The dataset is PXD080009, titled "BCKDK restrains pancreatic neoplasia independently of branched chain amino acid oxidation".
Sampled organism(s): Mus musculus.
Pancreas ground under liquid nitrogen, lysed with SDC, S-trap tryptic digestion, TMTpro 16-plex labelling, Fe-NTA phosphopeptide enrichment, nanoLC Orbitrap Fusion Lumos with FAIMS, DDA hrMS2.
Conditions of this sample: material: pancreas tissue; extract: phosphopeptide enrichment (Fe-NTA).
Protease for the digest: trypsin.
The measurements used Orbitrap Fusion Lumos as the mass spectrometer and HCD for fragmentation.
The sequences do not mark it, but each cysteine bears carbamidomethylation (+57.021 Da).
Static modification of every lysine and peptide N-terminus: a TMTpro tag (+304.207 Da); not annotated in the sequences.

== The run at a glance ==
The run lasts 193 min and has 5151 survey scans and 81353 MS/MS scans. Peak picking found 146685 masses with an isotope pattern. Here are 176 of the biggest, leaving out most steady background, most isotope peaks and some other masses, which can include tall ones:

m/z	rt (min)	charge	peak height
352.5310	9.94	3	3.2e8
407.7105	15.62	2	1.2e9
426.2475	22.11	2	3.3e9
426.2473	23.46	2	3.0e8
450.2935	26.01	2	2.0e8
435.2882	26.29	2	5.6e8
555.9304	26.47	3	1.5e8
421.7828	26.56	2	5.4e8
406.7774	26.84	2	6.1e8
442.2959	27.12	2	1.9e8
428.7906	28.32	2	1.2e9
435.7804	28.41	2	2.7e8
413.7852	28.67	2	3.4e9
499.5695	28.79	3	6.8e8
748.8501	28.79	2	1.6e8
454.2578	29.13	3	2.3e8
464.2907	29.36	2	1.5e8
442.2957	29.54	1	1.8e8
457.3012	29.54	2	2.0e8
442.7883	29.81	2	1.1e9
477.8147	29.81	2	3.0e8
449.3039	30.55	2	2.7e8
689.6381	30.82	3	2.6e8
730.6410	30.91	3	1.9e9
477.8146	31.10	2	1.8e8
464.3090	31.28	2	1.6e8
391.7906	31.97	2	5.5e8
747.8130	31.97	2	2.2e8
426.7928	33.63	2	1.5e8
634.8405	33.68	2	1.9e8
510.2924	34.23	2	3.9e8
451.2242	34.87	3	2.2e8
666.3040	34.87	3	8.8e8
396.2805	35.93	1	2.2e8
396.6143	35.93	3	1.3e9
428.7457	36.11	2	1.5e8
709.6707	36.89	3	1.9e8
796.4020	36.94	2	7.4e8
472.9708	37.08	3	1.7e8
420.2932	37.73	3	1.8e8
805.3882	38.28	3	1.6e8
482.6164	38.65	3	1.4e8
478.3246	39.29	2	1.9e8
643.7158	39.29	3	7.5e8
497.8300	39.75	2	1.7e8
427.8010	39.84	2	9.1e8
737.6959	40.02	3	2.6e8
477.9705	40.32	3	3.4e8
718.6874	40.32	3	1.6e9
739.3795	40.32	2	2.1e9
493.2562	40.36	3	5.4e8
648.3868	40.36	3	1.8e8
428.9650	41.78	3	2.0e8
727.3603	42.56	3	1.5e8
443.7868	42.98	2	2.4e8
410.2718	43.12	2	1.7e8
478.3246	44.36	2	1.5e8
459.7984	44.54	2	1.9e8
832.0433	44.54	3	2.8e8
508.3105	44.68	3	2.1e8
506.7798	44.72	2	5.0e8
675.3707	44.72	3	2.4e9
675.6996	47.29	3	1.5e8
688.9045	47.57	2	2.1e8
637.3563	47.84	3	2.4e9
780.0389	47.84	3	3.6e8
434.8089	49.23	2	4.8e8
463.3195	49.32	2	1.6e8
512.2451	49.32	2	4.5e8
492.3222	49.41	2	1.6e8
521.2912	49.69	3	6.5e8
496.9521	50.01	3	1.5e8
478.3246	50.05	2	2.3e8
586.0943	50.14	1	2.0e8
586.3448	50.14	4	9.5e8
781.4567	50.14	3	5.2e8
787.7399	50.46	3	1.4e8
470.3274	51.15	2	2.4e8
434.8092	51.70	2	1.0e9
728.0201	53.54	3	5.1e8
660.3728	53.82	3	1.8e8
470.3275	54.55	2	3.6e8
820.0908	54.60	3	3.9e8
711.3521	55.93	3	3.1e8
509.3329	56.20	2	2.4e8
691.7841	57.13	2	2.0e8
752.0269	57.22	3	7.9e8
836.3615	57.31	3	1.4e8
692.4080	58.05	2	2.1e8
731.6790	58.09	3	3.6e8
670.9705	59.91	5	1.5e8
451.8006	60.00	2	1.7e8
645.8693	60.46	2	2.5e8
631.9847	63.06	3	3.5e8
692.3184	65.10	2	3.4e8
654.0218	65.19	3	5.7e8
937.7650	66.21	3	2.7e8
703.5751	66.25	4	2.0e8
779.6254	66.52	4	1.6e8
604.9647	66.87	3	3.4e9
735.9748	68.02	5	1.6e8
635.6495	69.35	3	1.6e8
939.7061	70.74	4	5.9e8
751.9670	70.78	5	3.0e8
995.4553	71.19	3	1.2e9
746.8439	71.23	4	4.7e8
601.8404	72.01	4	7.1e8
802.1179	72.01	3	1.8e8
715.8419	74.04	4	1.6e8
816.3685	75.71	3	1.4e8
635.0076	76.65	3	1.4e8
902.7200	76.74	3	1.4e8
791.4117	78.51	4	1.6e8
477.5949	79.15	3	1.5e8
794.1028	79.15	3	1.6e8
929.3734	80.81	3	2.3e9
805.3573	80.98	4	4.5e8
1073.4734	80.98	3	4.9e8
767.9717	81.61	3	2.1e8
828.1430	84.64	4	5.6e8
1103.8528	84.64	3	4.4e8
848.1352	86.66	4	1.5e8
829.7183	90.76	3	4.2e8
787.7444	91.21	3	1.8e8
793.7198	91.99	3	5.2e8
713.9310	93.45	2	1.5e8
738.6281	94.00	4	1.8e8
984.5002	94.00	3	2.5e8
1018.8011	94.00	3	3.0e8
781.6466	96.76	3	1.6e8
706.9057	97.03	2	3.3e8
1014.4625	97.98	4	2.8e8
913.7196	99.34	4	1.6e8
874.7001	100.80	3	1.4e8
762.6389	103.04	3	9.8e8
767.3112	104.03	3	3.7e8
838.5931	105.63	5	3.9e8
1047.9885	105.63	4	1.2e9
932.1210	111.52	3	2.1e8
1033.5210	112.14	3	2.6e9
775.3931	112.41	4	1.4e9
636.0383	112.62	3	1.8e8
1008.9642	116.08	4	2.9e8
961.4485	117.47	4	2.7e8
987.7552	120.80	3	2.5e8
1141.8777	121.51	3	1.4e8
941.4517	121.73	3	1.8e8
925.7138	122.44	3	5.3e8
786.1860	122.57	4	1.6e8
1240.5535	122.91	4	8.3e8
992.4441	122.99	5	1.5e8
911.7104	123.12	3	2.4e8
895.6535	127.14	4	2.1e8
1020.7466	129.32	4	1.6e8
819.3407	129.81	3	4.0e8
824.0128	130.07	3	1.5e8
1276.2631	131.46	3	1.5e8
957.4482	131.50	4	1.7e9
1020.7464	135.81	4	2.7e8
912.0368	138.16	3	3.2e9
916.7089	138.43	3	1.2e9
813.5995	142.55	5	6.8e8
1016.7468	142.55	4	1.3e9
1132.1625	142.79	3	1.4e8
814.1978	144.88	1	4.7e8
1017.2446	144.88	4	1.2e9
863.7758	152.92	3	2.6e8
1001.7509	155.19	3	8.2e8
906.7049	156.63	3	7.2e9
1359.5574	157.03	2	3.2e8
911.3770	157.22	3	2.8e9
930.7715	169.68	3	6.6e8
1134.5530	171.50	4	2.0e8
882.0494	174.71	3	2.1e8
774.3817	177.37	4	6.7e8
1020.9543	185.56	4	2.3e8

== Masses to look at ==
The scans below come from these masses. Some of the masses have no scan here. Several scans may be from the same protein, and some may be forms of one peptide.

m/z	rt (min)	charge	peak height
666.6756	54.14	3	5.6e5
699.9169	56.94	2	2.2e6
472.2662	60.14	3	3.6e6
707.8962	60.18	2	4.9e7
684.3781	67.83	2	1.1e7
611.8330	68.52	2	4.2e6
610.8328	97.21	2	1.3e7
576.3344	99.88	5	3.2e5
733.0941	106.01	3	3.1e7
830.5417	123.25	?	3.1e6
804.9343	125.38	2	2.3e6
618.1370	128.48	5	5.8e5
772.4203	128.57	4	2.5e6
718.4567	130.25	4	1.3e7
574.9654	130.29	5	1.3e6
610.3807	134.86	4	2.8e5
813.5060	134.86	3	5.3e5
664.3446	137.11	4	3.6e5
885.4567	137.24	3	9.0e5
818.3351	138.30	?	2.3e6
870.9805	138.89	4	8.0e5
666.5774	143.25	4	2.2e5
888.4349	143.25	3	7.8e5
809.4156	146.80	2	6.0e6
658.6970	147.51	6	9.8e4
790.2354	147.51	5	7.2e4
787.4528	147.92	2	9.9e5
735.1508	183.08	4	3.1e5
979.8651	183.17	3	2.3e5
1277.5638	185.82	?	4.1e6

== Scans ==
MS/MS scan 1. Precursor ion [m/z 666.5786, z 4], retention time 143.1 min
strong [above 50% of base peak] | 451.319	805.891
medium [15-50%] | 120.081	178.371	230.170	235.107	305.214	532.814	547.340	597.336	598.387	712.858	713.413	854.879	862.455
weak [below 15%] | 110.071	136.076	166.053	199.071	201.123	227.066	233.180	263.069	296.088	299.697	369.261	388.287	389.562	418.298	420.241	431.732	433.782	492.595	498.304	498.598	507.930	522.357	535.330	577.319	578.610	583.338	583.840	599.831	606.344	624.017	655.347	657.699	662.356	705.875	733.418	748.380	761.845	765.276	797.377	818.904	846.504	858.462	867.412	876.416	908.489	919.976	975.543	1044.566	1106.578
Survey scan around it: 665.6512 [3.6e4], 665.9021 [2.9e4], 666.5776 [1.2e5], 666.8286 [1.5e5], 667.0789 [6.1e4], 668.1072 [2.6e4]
Ranked matches: {"IEWLES(+79.97)HQDADIEDFK": 0.99}
Interpreted peaks: 451.319 y1 | 805.891 b11-H3PO4²⁺ | 120.081 imm F | 305.214 cleaved tag | 713.413 y3 | 598.387 y2 | 712.858 b9-H3PO4²⁺ | 854.879 b11²⁺ | 547.340 b2 | 975.543 b5 | 418.298 b1 | 733.418 b3 | 655.347 b8-H3PO4²⁺ | 299.697 y2²⁺ | 748.380 b10-H3PO4²⁺ | 110.071 imm H | 761.845 b9²⁺ | 1044.566 b6-H3PO4 | 846.504 b4

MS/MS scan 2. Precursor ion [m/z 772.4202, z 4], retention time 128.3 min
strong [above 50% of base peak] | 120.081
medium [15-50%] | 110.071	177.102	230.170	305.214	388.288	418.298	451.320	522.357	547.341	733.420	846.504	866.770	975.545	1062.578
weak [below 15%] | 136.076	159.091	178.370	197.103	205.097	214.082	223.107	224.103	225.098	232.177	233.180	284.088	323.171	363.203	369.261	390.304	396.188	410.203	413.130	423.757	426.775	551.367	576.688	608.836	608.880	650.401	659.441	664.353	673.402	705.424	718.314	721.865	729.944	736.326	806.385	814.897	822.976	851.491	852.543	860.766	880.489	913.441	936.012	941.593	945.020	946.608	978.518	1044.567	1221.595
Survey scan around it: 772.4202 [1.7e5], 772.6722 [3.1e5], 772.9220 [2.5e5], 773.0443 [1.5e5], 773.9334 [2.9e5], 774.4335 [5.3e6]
Compared with scan 1, this peptide measures about 423.37 Da heavier. Shared peaks include scan 1's b1, b2, b3, b4, b5 and y1.
Ranked matches: {"IEWLESHQDADIEDFKAK": 0.99}
Interpreted peaks: 120.081 imm F | 110.071 imm H | 733.420 b3 | 547.341 b2 | 975.545 b5 | 418.298 b1 | 305.214 cleaved tag | 846.504 b4 | 451.320 y1 | 522.357 y2 | 1062.578 b6 | 721.865 b9²⁺ | 1044.567 b6-H2O | 225.098 SH internal | 159.091 imm W | 551.367 y4²⁺ | 814.897 b11²⁺ | 705.424 a3 | 390.304 a1 | 822.976 y9²⁺ | 197.103 SH-CO internal | 729.944 y7²⁺ | 673.402 y6²⁺ | 880.489 y10²⁺ | 936.012 y11-NH3²⁺ | 664.353 b8²⁺ | 608.880 y5²⁺ | 806.385 b11-NH3²⁺

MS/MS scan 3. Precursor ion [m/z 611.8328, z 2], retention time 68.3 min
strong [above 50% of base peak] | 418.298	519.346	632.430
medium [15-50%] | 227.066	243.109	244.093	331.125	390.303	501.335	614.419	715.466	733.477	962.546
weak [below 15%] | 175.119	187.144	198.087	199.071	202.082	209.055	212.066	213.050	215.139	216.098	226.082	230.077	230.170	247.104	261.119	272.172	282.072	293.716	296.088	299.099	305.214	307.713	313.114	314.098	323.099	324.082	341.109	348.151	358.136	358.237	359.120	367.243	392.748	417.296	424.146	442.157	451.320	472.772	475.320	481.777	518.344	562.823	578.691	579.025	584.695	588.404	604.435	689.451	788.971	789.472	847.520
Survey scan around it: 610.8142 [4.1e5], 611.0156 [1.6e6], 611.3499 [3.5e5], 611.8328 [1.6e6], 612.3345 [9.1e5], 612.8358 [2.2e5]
Ranked matches: {"ITITNDQN": 0.99}
Interpreted peaks: 519.346 b2 | 632.430 b3 | 418.298 b1 | 733.477 b4 | 244.093 y2-NH3 | 501.335 b2-H2O | 614.419 b3-H2O | 331.125 TND internal | 962.546 b6 | 243.109 y2-H2O | 715.466 b4-H2O | 390.303 a1 | 604.435 a3 | 847.520 b5 | 230.077 ND internal | 305.214 cleaved tag | 216.098 TN internal | 359.120 y3-NH3 | 313.114 TND-H2O internal | 261.119 y2 | 358.136 y3-H2O | 187.144 TI-CO internal | 202.082 ND-CO internal | 198.087 TN-H2O internal | 215.139 TI internal

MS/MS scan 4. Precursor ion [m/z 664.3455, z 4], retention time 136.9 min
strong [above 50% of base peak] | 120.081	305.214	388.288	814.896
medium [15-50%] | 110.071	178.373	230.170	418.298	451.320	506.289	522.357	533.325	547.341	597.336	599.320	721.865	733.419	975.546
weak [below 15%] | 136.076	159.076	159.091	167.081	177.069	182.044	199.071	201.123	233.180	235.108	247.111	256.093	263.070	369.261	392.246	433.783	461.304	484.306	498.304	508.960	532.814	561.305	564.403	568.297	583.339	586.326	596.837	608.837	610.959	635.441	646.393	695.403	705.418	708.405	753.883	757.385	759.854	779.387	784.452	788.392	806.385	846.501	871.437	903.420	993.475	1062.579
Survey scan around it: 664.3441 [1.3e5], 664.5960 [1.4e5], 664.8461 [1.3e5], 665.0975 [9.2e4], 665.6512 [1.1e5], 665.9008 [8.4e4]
Against scan 2, the neutral mass is about 432.30 Da lighter. Shared peaks include that scan's b1, b2, b3, b4, b5, b6, b9²⁺ and b11²⁺.
Ranked matches: {"IEWLESHQDADIEDFKA": 0.99}
Interpreted peaks: 814.896 b11²⁺ | 120.081 imm F | 305.214 cleaved tag | 522.357 y2 | 721.865 b9²⁺ | 110.071 imm H | 733.419 b3 | 975.546 b5 | 547.341 b2 | 418.298 b1 | 757.385 b10²⁺ | 993.475 b14²⁺ | 806.385 b11-NH3²⁺ | 1062.579 b6 | 159.091 imm W | 846.501 b4 | 784.452 y4 | 871.437 b12²⁺ | 695.403 DFK internal

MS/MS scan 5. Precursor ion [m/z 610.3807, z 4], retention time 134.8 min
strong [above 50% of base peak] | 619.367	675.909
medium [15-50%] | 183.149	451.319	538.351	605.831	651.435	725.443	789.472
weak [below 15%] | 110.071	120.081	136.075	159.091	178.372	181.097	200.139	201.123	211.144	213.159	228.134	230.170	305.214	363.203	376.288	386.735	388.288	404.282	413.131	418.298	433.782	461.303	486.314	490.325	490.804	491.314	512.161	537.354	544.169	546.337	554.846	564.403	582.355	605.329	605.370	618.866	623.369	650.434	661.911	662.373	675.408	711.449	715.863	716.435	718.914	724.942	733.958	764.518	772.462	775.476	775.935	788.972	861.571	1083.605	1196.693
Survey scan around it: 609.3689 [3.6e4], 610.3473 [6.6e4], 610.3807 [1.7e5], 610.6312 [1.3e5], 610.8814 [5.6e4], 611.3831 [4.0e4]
Ranked matches: {"KELEEIVQPIISK": 0.99}
Interpreted peaks: 619.367 b5²⁺ | 675.909 b6²⁺ | 538.351 y2 | 725.443 b7²⁺ | 651.435 y3 | 789.472 b8²⁺ | 451.319 y1 | 183.149 PI-CO internal | 861.571 y5 | 554.846 b4²⁺ | 211.144 PI internal | 305.214 cleaved tag | 490.325 b3²⁺ | 433.782 b2²⁺ | 228.134 VQ internal | 486.314 y6-H2O²⁺ | 764.518 y4 | 200.139 VQ-CO internal | 546.337 b4-NH3²⁺ | 201.123 IS internal | 213.159 IV internal | 716.435 b7-H2O²⁺

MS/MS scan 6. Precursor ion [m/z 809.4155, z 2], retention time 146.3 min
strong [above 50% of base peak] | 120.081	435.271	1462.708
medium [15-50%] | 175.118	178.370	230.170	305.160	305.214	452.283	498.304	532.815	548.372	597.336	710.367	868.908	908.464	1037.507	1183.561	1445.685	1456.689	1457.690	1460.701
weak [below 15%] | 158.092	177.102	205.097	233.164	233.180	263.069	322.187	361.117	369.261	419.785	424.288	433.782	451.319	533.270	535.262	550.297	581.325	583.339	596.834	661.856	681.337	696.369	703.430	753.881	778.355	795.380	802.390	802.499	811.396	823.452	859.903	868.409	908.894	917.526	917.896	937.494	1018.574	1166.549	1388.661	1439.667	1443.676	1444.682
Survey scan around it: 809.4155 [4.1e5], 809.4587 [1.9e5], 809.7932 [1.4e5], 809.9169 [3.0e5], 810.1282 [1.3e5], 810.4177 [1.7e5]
Ranked matches: {"FEELNMDLFR": 0.99}
Interpreted peaks: 120.081 imm F | 435.271 y3 | 175.118 y1 | 710.367 b3 | 305.214 cleaved tag | 908.464 y7 | 452.283 b1 | 1037.507 y8 | 1183.561 b7 | 305.160 y2-NH3 | 581.325 b2 | 937.494 b5 | 823.452 b4 | 1166.549 y9 | 158.092 y1-NH3 | 322.187 y2 | 424.288 a1 | 778.355 y6-NH3 | 795.380 y6 | 550.297 y4 | 681.337 y5 | 361.117 NMD internal | 533.270 y4-NH3
Probable second peptide in the scan: LDGLVDTPTGYIESLPK (3+, m/z 809.46): 451.319 y1 | 548.372 y2 | 703.430 b4 | 802.499 b5 | 917.526 b6 | 1018.574 b7

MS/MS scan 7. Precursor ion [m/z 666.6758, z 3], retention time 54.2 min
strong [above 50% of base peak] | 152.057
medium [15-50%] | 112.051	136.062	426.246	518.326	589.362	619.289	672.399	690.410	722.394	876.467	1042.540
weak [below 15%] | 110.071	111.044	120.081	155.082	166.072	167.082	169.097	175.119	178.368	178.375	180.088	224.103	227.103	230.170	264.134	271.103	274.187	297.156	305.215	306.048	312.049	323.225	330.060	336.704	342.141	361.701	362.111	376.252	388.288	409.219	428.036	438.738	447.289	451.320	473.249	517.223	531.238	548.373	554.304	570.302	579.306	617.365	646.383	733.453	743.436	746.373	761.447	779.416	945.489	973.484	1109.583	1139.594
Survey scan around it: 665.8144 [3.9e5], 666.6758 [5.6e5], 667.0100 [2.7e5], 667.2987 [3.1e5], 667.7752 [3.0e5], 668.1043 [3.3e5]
Ranked matches: {"AAAATAPPS(+79.97)PGPAQPGPR": 0.99}
Interpreted peaks: 876.467 y9 | 1042.540 y11-H3PO4 | 619.289 y12²⁺ | 690.410 b5 | 589.362 b4 | 518.326 b3 | 722.394 y7 | 672.399 b5-H2O | 426.246 y4 | 761.447 b6 | 743.436 b6-H2O | 362.111 PPS(+79.97) internal | 447.289 b2 | 438.738 y9²⁺ | 376.252 b1 | 305.215 cleaved tag | 570.302 y12-H3PO4²⁺ | 779.416 y8 | 361.701 y7²⁺ | 945.489 y10-H3PO4 | 473.249 y10-H3PO4²⁺ | 175.119 y1 | 1139.594 y12-H3PO4 | 409.219 y4-NH3 | 554.304 y5 | 733.453 a6 | 169.097 AP internal | 155.082 PG internal | 297.156 PAQ internal

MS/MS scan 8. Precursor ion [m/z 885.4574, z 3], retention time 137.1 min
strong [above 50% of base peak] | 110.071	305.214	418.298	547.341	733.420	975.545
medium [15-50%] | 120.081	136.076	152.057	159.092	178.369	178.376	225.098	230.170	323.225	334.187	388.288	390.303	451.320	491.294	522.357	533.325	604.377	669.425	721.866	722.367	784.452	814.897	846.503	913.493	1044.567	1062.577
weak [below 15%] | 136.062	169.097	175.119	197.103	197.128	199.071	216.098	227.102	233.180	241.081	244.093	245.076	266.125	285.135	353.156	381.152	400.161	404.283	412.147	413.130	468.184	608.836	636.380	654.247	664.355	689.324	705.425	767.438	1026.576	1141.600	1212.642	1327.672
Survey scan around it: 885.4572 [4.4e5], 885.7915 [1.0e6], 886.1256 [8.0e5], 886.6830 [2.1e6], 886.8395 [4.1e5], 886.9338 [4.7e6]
The same neutral mass as scan 4, at another charge and at about the same time. Shared peaks include that scan's b3, b4, b5, b6, b9²⁺, b11²⁺, y2 and y4.
Ranked matches: {"IEWLESHQDADIEDFKA": 0.99}
Interpreted peaks: 110.071 imm H | 733.420 b3 | 547.341 b2 | 305.214 cleaved tag | 975.545 b5 | 418.298 b1 | 1062.577 b6 | 846.503 b4 | 669.425 y3 | 159.092 imm W | 814.897 b11²⁺ | 120.081 imm F | 522.357 y2 | 913.493 y5 | 390.303 a1 | 1044.567 b6-H2O | 784.452 y4 | 722.367 b9²⁺ iso1 | 225.098 SH internal | 721.866 b9²⁺ | 705.425 a3 | 1026.576 y6 | 664.355 b8²⁺ | 353.156 SHQ internal | 245.076 ED internal | 266.125 HQ internal | 468.184 SHQD internal | 197.103 SH-CO internal | 216.098 QD-CO internal | 244.093 QD internal | 1212.642 y8 | 1141.600 y7 | 381.152 HQD internal

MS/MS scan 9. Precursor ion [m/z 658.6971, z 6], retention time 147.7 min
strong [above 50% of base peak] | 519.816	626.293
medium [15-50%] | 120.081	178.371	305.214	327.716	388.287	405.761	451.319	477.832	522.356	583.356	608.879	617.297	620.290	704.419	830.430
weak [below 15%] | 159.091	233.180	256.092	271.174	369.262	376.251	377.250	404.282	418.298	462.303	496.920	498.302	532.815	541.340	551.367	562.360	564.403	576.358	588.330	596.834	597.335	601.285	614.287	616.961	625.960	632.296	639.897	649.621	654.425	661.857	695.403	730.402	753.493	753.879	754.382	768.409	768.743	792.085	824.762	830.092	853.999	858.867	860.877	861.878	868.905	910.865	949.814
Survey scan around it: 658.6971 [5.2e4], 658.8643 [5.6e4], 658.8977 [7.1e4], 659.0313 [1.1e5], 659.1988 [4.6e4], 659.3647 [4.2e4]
Compared with scan 2, the neutral mass is about 860.49 Da heavier. Recurring here: that scan's y1, y2, y4²⁺ and y5²⁺.
Ranked matches: {"AVEEKIEWLESHQDADIEDFKAK": 0.99}
Interpreted peaks: 830.430 b16³⁺ | 451.319 y1 | 120.081 imm F | 522.356 y2 | 583.356 b5²⁺ | 608.879 y5²⁺ | 305.214 cleaved tag | 477.832 y3²⁺ | 704.419 b7²⁺ | 551.367 y4²⁺ | 768.743 b14³⁺ iso1 | 159.091 imm W | 792.085 b15³⁺ | 853.999 b9²⁺ | 768.409 b14³⁺ | 376.251 b1 | 695.403 DFK internal | 639.897 b6²⁺

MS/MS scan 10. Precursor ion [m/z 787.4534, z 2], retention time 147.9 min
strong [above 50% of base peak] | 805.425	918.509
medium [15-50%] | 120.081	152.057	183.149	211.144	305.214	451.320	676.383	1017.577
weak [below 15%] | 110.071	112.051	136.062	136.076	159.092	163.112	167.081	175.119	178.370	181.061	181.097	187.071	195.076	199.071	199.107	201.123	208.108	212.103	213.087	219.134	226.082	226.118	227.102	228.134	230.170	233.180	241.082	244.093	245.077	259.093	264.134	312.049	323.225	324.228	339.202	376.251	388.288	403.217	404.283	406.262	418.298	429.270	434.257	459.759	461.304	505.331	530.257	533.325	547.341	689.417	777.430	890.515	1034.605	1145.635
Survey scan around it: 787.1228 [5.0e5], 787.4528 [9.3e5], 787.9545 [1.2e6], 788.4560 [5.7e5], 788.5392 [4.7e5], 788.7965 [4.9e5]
Ranked matches: {"ELEEIVQPIIS": 0.99}
Interpreted peaks: 805.425 b4 | 918.509 b5 | 1017.577 b6 | 676.383 b3 | 305.214 cleaved tag | 434.257 b1 | 1145.635 b7 | 777.430 a4 | 547.341 b2 | 406.262 a1 | 429.270 y4 | 219.134 y2 | 324.228 PII internal | 201.123 y2-H2O | 890.515 a5 | 339.202 QPI internal

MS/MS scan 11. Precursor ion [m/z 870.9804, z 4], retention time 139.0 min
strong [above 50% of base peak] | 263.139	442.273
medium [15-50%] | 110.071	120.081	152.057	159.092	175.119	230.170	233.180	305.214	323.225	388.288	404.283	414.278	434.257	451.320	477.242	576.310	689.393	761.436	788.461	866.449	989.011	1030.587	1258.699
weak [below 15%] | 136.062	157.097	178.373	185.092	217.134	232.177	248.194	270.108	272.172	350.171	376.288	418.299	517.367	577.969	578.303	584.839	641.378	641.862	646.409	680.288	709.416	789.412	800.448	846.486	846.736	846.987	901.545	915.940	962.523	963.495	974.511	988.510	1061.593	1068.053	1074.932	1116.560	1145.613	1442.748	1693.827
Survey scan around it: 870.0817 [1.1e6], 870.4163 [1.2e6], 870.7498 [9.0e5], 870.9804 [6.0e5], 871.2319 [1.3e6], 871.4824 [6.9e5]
Ranked matches: {"VLEDSDLKKS(+79.97)DIDEIVLVGGSTR": 0.95}
Interpreted peaks: 442.273 y9-H2O²⁺ | 305.214 cleaved tag | 1030.587 y10 | 477.242 y5 | 404.283 b1 | 1258.699 y12 | 788.461 y8 | 689.393 y7 | 576.310 y6 | 175.119 y1 | 761.436 b4 | 963.495 b6 | 901.545 y9 | 1442.748 y14-H3PO4 | 846.736 prec-H3PO4⁴⁺ iso1 | 1145.613 y11 | 376.288 a1 | 846.987 prec-H3PO4⁴⁺ iso2 | 517.367 b2 | 646.409 b3 | 846.486 prec-H3PO4⁴⁺

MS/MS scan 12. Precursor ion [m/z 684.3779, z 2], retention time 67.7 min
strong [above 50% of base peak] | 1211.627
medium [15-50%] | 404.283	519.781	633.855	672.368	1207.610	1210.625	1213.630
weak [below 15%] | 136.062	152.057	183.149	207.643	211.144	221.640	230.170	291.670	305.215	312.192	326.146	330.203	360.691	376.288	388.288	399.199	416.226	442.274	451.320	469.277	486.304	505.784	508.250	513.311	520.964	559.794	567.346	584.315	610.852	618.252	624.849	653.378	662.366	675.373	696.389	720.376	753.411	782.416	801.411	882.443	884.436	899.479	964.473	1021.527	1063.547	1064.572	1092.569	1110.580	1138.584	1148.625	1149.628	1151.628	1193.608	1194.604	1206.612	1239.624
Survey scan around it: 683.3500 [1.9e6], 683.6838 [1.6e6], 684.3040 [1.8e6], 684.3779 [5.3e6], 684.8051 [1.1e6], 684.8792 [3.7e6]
Ranked matches: {"VYEGERPLT": 0.99}
Interpreted peaks: 672.368 y6 | 519.781 b6²⁺ | 404.283 b1 | 964.473 y8 | 305.215 cleaved tag | 696.389 b3 | 1021.527 b6-NH3 | 486.304 y4 | 330.203 y3 | 567.346 b2 | 376.288 a1 | 624.849 b8²⁺ | 753.411 b4 | 801.411 y7 | 559.794 b7-NH3²⁺ | 675.373 prec-H2O²⁺ | 469.277 y4-NH3 | 312.192 y3-H2O

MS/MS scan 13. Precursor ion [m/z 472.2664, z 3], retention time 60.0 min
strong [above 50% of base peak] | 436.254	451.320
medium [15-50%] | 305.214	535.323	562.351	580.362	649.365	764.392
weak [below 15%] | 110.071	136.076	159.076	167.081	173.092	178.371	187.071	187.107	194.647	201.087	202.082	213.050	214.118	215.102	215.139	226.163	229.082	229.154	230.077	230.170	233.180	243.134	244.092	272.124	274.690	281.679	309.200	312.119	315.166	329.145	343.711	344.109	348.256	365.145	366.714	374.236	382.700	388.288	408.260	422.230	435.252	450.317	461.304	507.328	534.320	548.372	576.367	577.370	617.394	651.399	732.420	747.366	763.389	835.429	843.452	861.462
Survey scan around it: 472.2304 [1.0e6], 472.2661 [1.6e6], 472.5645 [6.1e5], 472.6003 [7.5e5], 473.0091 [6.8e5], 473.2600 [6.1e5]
Ranked matches: {"MVNDAEK": 0.99}
Interpreted peaks: 436.254 b1 | 451.320 y1 | 764.392 b4 | 535.323 b2 | 580.362 y2 | 305.214 cleaved tag | 649.365 b3 | 562.351 y2-H2O | 408.260 a1 | 230.077 ND internal | 747.366 b4-NH3 | 281.679 y2-H2O²⁺ | 651.399 y3 | 214.118 VN internal | 507.328 a2 | 329.145 VND internal | 159.076 DA-CO internal | 835.429 b5 | 226.163 y1²⁺ | 173.092 AE-CO internal | 201.087 AE internal | 202.082 ND-CO internal | 187.071 DA internal

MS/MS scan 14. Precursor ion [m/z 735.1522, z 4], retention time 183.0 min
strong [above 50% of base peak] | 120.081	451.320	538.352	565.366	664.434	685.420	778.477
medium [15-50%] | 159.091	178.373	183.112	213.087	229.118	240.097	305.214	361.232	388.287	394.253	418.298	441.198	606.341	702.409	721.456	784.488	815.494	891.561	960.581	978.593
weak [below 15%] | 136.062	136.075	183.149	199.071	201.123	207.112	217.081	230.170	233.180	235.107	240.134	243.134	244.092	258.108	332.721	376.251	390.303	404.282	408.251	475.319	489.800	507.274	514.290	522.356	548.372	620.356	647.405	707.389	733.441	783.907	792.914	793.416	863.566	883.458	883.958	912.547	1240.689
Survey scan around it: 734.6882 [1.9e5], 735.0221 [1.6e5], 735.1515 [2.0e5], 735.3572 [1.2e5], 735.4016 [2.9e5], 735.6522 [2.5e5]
Ranked matches: {"LFVGGLSFDTNEQALEQVFSK": 0.99}
Interpreted peaks: 778.477 b5 | 685.420 y3 | 538.352 y2 | 451.320 y1 | 120.081 imm F | 565.366 b2 | 664.434 b3 | 418.298 b1 | 891.561 b6 | 305.214 cleaved tag | 721.456 b4 | 960.581 b7-H2O | 183.112 LS-H2O internal | 978.593 b7 | 240.097 EQ-H2O internal | 784.488 y4 | 243.134 LE internal | 207.112 SF-CO internal | 863.566 a6 | 912.547 y5 | 258.108 EQ internal | 217.081 DT internal | 199.071 DT-H2O internal | 201.123 LS internal | 1240.689 b9 | 244.092 NE internal | 235.107 SF internal | 390.303 a1

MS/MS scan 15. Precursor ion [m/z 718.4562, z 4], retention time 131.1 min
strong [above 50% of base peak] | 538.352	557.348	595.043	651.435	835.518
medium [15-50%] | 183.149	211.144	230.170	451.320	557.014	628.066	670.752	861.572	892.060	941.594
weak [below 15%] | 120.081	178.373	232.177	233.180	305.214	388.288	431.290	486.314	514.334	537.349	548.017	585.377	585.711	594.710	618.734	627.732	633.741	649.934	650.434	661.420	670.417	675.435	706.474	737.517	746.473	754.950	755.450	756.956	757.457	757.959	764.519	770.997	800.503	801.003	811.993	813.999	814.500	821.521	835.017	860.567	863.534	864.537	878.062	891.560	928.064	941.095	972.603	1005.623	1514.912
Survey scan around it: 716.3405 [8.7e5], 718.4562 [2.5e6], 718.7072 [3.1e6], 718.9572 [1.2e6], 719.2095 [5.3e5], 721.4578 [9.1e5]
Relative to scan 5, the neutral mass is about 432.30 Da heavier. Recurring here: scan 5's y1, y2, y3, y4 and y5. Moved by the same mass, divided by the ion's charge: that scan's b2²⁺ to 649.934 (b3²⁺ here), b3²⁺ to 706.474 (b4²⁺ here), b4²⁺ to 770.997 (b5²⁺ here), b5²⁺ to 835.518 (b6²⁺ here), b6²⁺ to 892.060 (b7²⁺ here).
Ranked matches: {"KKELEEIVQPIISK": 0.99}
Interpreted peaks: 557.348 b6³⁺ | 538.352 y2 | 651.435 y3 | 595.043 b7³⁺ | 835.518 b6²⁺ | 861.572 y5 | 892.060 b7²⁺ | 451.320 y1 | 628.066 b8³⁺ | 183.149 PI-CO internal | 670.752 b9³⁺ | 941.594 b8²⁺ | 211.144 PI internal | 770.997 b5²⁺ | 1005.623 b9²⁺ | 305.214 cleaved tag | 514.334 b5³⁺ | 764.519 y4 | 486.314 y6-H2O²⁺ | 650.434 b3²⁺ iso1 | 675.435 KEL internal | 649.934 b3²⁺ | 972.603 y6-NH3 | 706.474 b4²⁺ | 431.290 y5²⁺ | 737.517 b1

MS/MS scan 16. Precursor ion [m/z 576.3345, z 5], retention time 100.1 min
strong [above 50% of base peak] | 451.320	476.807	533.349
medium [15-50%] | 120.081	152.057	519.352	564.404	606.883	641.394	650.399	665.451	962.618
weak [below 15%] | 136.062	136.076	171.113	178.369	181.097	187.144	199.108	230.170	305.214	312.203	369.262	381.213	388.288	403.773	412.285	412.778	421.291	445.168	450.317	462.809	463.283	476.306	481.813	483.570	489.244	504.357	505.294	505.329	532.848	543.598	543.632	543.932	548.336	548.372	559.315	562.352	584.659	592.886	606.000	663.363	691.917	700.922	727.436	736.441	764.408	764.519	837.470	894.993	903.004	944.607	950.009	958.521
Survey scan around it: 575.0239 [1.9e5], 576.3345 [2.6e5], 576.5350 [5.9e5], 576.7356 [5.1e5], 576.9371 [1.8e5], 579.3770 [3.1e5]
Ranked matches: {"KSQIFSTASDNQPTVTIK": 0.99}
Interpreted peaks: 451.320 y1 | 533.349 b4²⁺ | 476.807 b3²⁺ | 665.451 y3 | 606.883 b5²⁺ | 120.081 imm F | 564.404 y2 | 962.618 y6 | 641.394 b6-H2O²⁺ | 650.399 b6²⁺ | 691.917 b7-H2O²⁺ | 764.519 y4 | 305.214 cleaved tag | 700.922 b7²⁺ | 369.262 b1²⁺ | 181.097 PT-H2O internal | 412.778 b2²⁺ | 837.470 b10²⁺ | 736.441 b8²⁺ | 481.813 y6²⁺ | 958.521 b12²⁺ | 727.436 b8-H2O²⁺ | 445.168 SDNQ internal | 199.108 PT internal | 171.113 PT-CO internal | 944.607 y6-H2O | 950.009 b12-NH3²⁺ | 403.773 b2-H2O²⁺

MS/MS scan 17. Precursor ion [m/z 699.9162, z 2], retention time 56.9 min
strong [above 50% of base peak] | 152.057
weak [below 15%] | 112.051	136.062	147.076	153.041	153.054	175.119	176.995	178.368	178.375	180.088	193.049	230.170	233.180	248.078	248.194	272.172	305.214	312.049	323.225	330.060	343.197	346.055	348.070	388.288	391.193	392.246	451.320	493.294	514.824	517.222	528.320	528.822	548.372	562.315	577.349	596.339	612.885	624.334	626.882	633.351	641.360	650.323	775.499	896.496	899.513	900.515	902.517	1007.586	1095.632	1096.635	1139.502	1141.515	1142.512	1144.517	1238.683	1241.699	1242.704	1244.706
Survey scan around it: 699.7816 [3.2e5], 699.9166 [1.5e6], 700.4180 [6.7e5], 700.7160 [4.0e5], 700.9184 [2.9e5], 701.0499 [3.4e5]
Ranked matches: {"STMKPVQ": 0.70}
Interpreted peaks: 528.822 b4²⁺ | 305.214 cleaved tag | 626.882 b6²⁺ | 624.334 b3 | 392.246 b1 | 775.499 y4 | 493.294 b2 | 343.197 y3 | 577.349 b5²⁺ | 147.076 y1 | 596.339 a3 | 1007.586 y6

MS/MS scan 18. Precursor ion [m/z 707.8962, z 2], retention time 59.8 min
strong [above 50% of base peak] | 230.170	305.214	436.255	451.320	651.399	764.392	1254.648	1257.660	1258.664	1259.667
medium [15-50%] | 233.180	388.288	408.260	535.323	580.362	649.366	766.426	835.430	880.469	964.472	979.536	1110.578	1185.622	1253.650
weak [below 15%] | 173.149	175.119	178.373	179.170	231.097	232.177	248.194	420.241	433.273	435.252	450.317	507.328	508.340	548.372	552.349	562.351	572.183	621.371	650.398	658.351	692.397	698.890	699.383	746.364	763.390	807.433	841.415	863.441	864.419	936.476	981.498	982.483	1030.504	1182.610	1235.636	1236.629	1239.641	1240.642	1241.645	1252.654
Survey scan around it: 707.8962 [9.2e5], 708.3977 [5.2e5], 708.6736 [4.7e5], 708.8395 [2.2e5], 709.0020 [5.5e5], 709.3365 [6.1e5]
The same neutral mass as scan 13, in a different charge state and at about the same time. The peaks in common include scan 13's b1, b2, b3, b4, b5, y1, y2 and y3.
Ranked matches: {"MVNDAEK": 0.99}
Interpreted peaks: 436.255 b1 | 764.392 b4 | 451.320 y1 | 651.399 y3 | 305.214 cleaved tag | 964.472 b6 | 535.323 b2 | 880.469 y5 | 408.260 a1 | 835.430 b5 | 979.536 y6 | 580.362 y2 | 649.366 b3 | 766.426 y4 | 507.328 a2 | 698.890 prec-H2O²⁺ | 699.383 prec-NH3²⁺ | 936.476 a6 | 562.351 y2-H2O | 863.441 y5-NH3 | 621.371 a3 | 807.433 a5

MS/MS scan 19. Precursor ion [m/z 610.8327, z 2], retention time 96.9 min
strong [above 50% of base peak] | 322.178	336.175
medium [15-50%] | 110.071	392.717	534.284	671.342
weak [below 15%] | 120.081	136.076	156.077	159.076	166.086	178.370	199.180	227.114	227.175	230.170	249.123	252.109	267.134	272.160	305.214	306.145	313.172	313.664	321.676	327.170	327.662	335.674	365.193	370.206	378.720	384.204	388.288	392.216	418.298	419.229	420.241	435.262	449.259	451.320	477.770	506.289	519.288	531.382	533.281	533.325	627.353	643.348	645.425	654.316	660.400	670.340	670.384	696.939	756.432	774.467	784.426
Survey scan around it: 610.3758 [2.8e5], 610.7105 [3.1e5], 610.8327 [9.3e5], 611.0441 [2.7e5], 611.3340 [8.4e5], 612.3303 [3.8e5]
Ranked matches: {"DNHLLGTF": 0.99}
Interpreted peaks: 534.284 b2 | 671.342 b3 | 392.717 b4²⁺ | 110.071 imm H | 643.348 a3 | 420.241 b1 | 449.259 b5²⁺ | 784.426 b4 | 306.145 y3-H2O | 166.086 y1 | 477.770 b6²⁺ | 267.134 y2 | 654.316 b3-NH3 | 756.432 a4 | 519.288 b7-H2O²⁺ | 249.123 y2-H2O | 305.214 cleaved tag | 419.229 y4-H2O | 252.109 NH internal | 506.289 a2 | 272.160 LGT internal | 159.076 GT internal | 199.180 LL-CO internal | 120.081 imm F | 384.204 b4-NH3²⁺ | 365.193 NHL internal | 227.175 LL internal

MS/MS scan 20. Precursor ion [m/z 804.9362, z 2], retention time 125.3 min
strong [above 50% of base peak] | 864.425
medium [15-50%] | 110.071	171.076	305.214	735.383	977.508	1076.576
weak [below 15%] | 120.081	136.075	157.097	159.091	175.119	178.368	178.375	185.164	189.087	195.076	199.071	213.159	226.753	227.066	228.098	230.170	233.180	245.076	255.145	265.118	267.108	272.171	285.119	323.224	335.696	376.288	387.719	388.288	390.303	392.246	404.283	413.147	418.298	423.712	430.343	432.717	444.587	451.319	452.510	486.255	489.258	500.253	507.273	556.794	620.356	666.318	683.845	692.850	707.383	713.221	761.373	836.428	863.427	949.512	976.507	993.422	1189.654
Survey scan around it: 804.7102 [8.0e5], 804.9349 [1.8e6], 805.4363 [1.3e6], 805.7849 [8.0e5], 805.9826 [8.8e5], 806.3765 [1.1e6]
Ranked matches: {"SDIDEIVLVGGST": 0.99}
Interpreted peaks: 864.425 b5 | 977.508 b6 | 1076.576 b7 | 735.383 b4 | 305.214 cleaved tag | 507.273 b2 | 620.356 b3 | 245.076 DE internal | 949.512 a6 | 489.258 b2-H2O | 1189.654 b8 | 213.159 IV internal | 185.164 IV-CO internal | 392.246 b1 | 836.428 a5 | 227.066 DE-H2O internal | 189.087 y2-H2O | 157.097 VG internal

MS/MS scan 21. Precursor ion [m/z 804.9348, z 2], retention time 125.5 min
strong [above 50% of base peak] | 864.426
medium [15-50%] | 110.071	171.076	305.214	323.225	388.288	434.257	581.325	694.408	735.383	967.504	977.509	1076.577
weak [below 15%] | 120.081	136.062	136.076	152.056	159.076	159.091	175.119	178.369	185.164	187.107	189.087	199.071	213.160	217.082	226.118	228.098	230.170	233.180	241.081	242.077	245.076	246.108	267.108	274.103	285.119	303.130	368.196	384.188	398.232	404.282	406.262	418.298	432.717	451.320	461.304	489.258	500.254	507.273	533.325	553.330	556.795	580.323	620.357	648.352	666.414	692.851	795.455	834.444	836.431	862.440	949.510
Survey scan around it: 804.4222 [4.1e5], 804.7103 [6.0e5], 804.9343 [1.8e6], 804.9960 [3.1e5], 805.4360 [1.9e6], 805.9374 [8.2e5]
Same precursor as scan 20 and at about the same time. The peaks in common include scan 20's b2, b3, b4, b5, b6 and b7.
Ranked matches: {"SDIDEIVLVGGST": 0.99}
Interpreted peaks: 864.426 b5 | 305.214 cleaved tag | 977.509 b6 | 735.383 b4 | 1076.577 b7 | 620.357 b3 | 507.273 b2 | 836.431 a5 | 949.510 a6 | 489.258 b2-H2O | 303.130 y4-H2O | 189.087 y2-H2O | 246.108 y3-H2O

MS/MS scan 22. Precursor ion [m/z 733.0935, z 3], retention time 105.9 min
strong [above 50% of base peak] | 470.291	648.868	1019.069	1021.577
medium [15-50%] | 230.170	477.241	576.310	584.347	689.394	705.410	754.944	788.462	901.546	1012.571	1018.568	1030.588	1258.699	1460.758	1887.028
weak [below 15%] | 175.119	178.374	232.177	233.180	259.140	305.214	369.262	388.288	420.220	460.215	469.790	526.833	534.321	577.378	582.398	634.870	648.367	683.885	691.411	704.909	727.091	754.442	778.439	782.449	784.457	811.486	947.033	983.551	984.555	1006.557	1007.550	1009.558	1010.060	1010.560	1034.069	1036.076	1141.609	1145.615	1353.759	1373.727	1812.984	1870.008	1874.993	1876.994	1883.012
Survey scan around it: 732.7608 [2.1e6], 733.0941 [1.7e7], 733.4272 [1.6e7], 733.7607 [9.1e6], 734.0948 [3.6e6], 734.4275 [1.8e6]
Against scan 11, this peptide measures about 1283.63 Da lighter. Shared peaks include scan 11's y5, y6, y7, y8, y9, y10, y11 and y12.
Ranked matches: {"KSDIDEIVLVGGSTR": 0.99}
Interpreted peaks: 648.868 b6²⁺ | 470.291 b3²⁺ | 1030.588 y10 | 705.410 b7²⁺ | 754.944 b8²⁺ | 584.347 b5²⁺ | 477.241 y5 | 689.394 y7 | 1258.699 y12 | 788.462 y8 | 576.310 y6 | 1012.571 y10-H2O | 901.546 y9 | 1460.758 y14 | 1145.615 y11 | 811.486 b9²⁺ | 175.119 y1 | 369.262 b1²⁺ | 305.214 cleaved tag | 727.091 prec-H2O³⁺ | 526.833 b4²⁺ | 420.220 y4 | 1373.727 y13 | 460.215 y5-NH3 | 259.140 y2-NH3

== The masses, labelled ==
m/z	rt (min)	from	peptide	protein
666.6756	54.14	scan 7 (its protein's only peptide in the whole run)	AAAATAPPS(+79.97)PGPAQPGPR	Samd1 (rests on one peptide)
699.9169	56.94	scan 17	STMKPVQ (uncertain)	Hspa5, if the peptide is right
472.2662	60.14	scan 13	MVNDAEK	Hspa5
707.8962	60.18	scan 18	MVNDAEK	Hspa5
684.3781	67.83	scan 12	VYEGERPLT	Hspa5
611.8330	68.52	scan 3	ITITNDQN	Hspa5
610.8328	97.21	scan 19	DNHLLGTF	Hspa5
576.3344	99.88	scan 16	KSQIFSTASDNQPTVTIK	Hspa5
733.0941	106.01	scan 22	KSDIDEIVLVGGSTR	Hspa5
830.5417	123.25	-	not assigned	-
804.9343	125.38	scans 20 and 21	SDIDEIVLVGGST	Hspa5
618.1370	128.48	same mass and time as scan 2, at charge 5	IEWLESHQDADIEDFKAK	Hspa5
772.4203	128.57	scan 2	IEWLESHQDADIEDFKAK	Hspa5
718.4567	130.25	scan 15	KKELEEIVQPIISK	Hspa5
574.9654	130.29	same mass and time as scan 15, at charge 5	KKELEEIVQPIISK	Hspa5
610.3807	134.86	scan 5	KELEEIVQPIISK	Hspa5
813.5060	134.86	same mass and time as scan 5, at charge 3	KELEEIVQPIISK	Hspa5
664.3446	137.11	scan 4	IEWLESHQDADIEDFKA	Hspa5
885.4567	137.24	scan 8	IEWLESHQDADIEDFKA	Hspa5
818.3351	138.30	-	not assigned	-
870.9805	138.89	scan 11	VLEDSDLKKS(+79.97)DIDEIVLVGGSTR	Hspa5
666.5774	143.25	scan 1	IEWLES(+79.97)HQDADIEDFK	Hspa5
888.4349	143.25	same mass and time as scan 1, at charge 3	IEWLES(+79.97)HQDADIEDFK	Hspa5
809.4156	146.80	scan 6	FEELNMDLFR	Hspa5
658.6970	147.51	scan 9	AVEEKIEWLESHQDADIEDFKAK	Hspa5
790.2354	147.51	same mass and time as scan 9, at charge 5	AVEEKIEWLESHQDADIEDFKAK	Hspa5
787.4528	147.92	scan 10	ELEEIVQPIIS	Hspa5
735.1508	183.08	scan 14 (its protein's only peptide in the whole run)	LFVGGLSFDTNEQALEQVFSK	Cirbp (rests on one peptide)
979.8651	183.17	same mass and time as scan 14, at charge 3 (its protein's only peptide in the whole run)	LFVGGLSFDTNEQALEQVFSK	Cirbp (rests on one peptide)
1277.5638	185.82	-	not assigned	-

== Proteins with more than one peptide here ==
- Scans 1, 2, 3, 4, 5, 6, 8, 9, 10, 11, 12, 13, 15, 16, 18, 19, 20, 21 and 22: 16 peptides of Endoplasmic reticulum chaperone BiP (Hspa5, P20029). These scans cover residues 328-337, 346-368, 448-474, 476-483, 525-532, 542-548 and 598-634 of its 655 residues. Scan 17 may belong here too.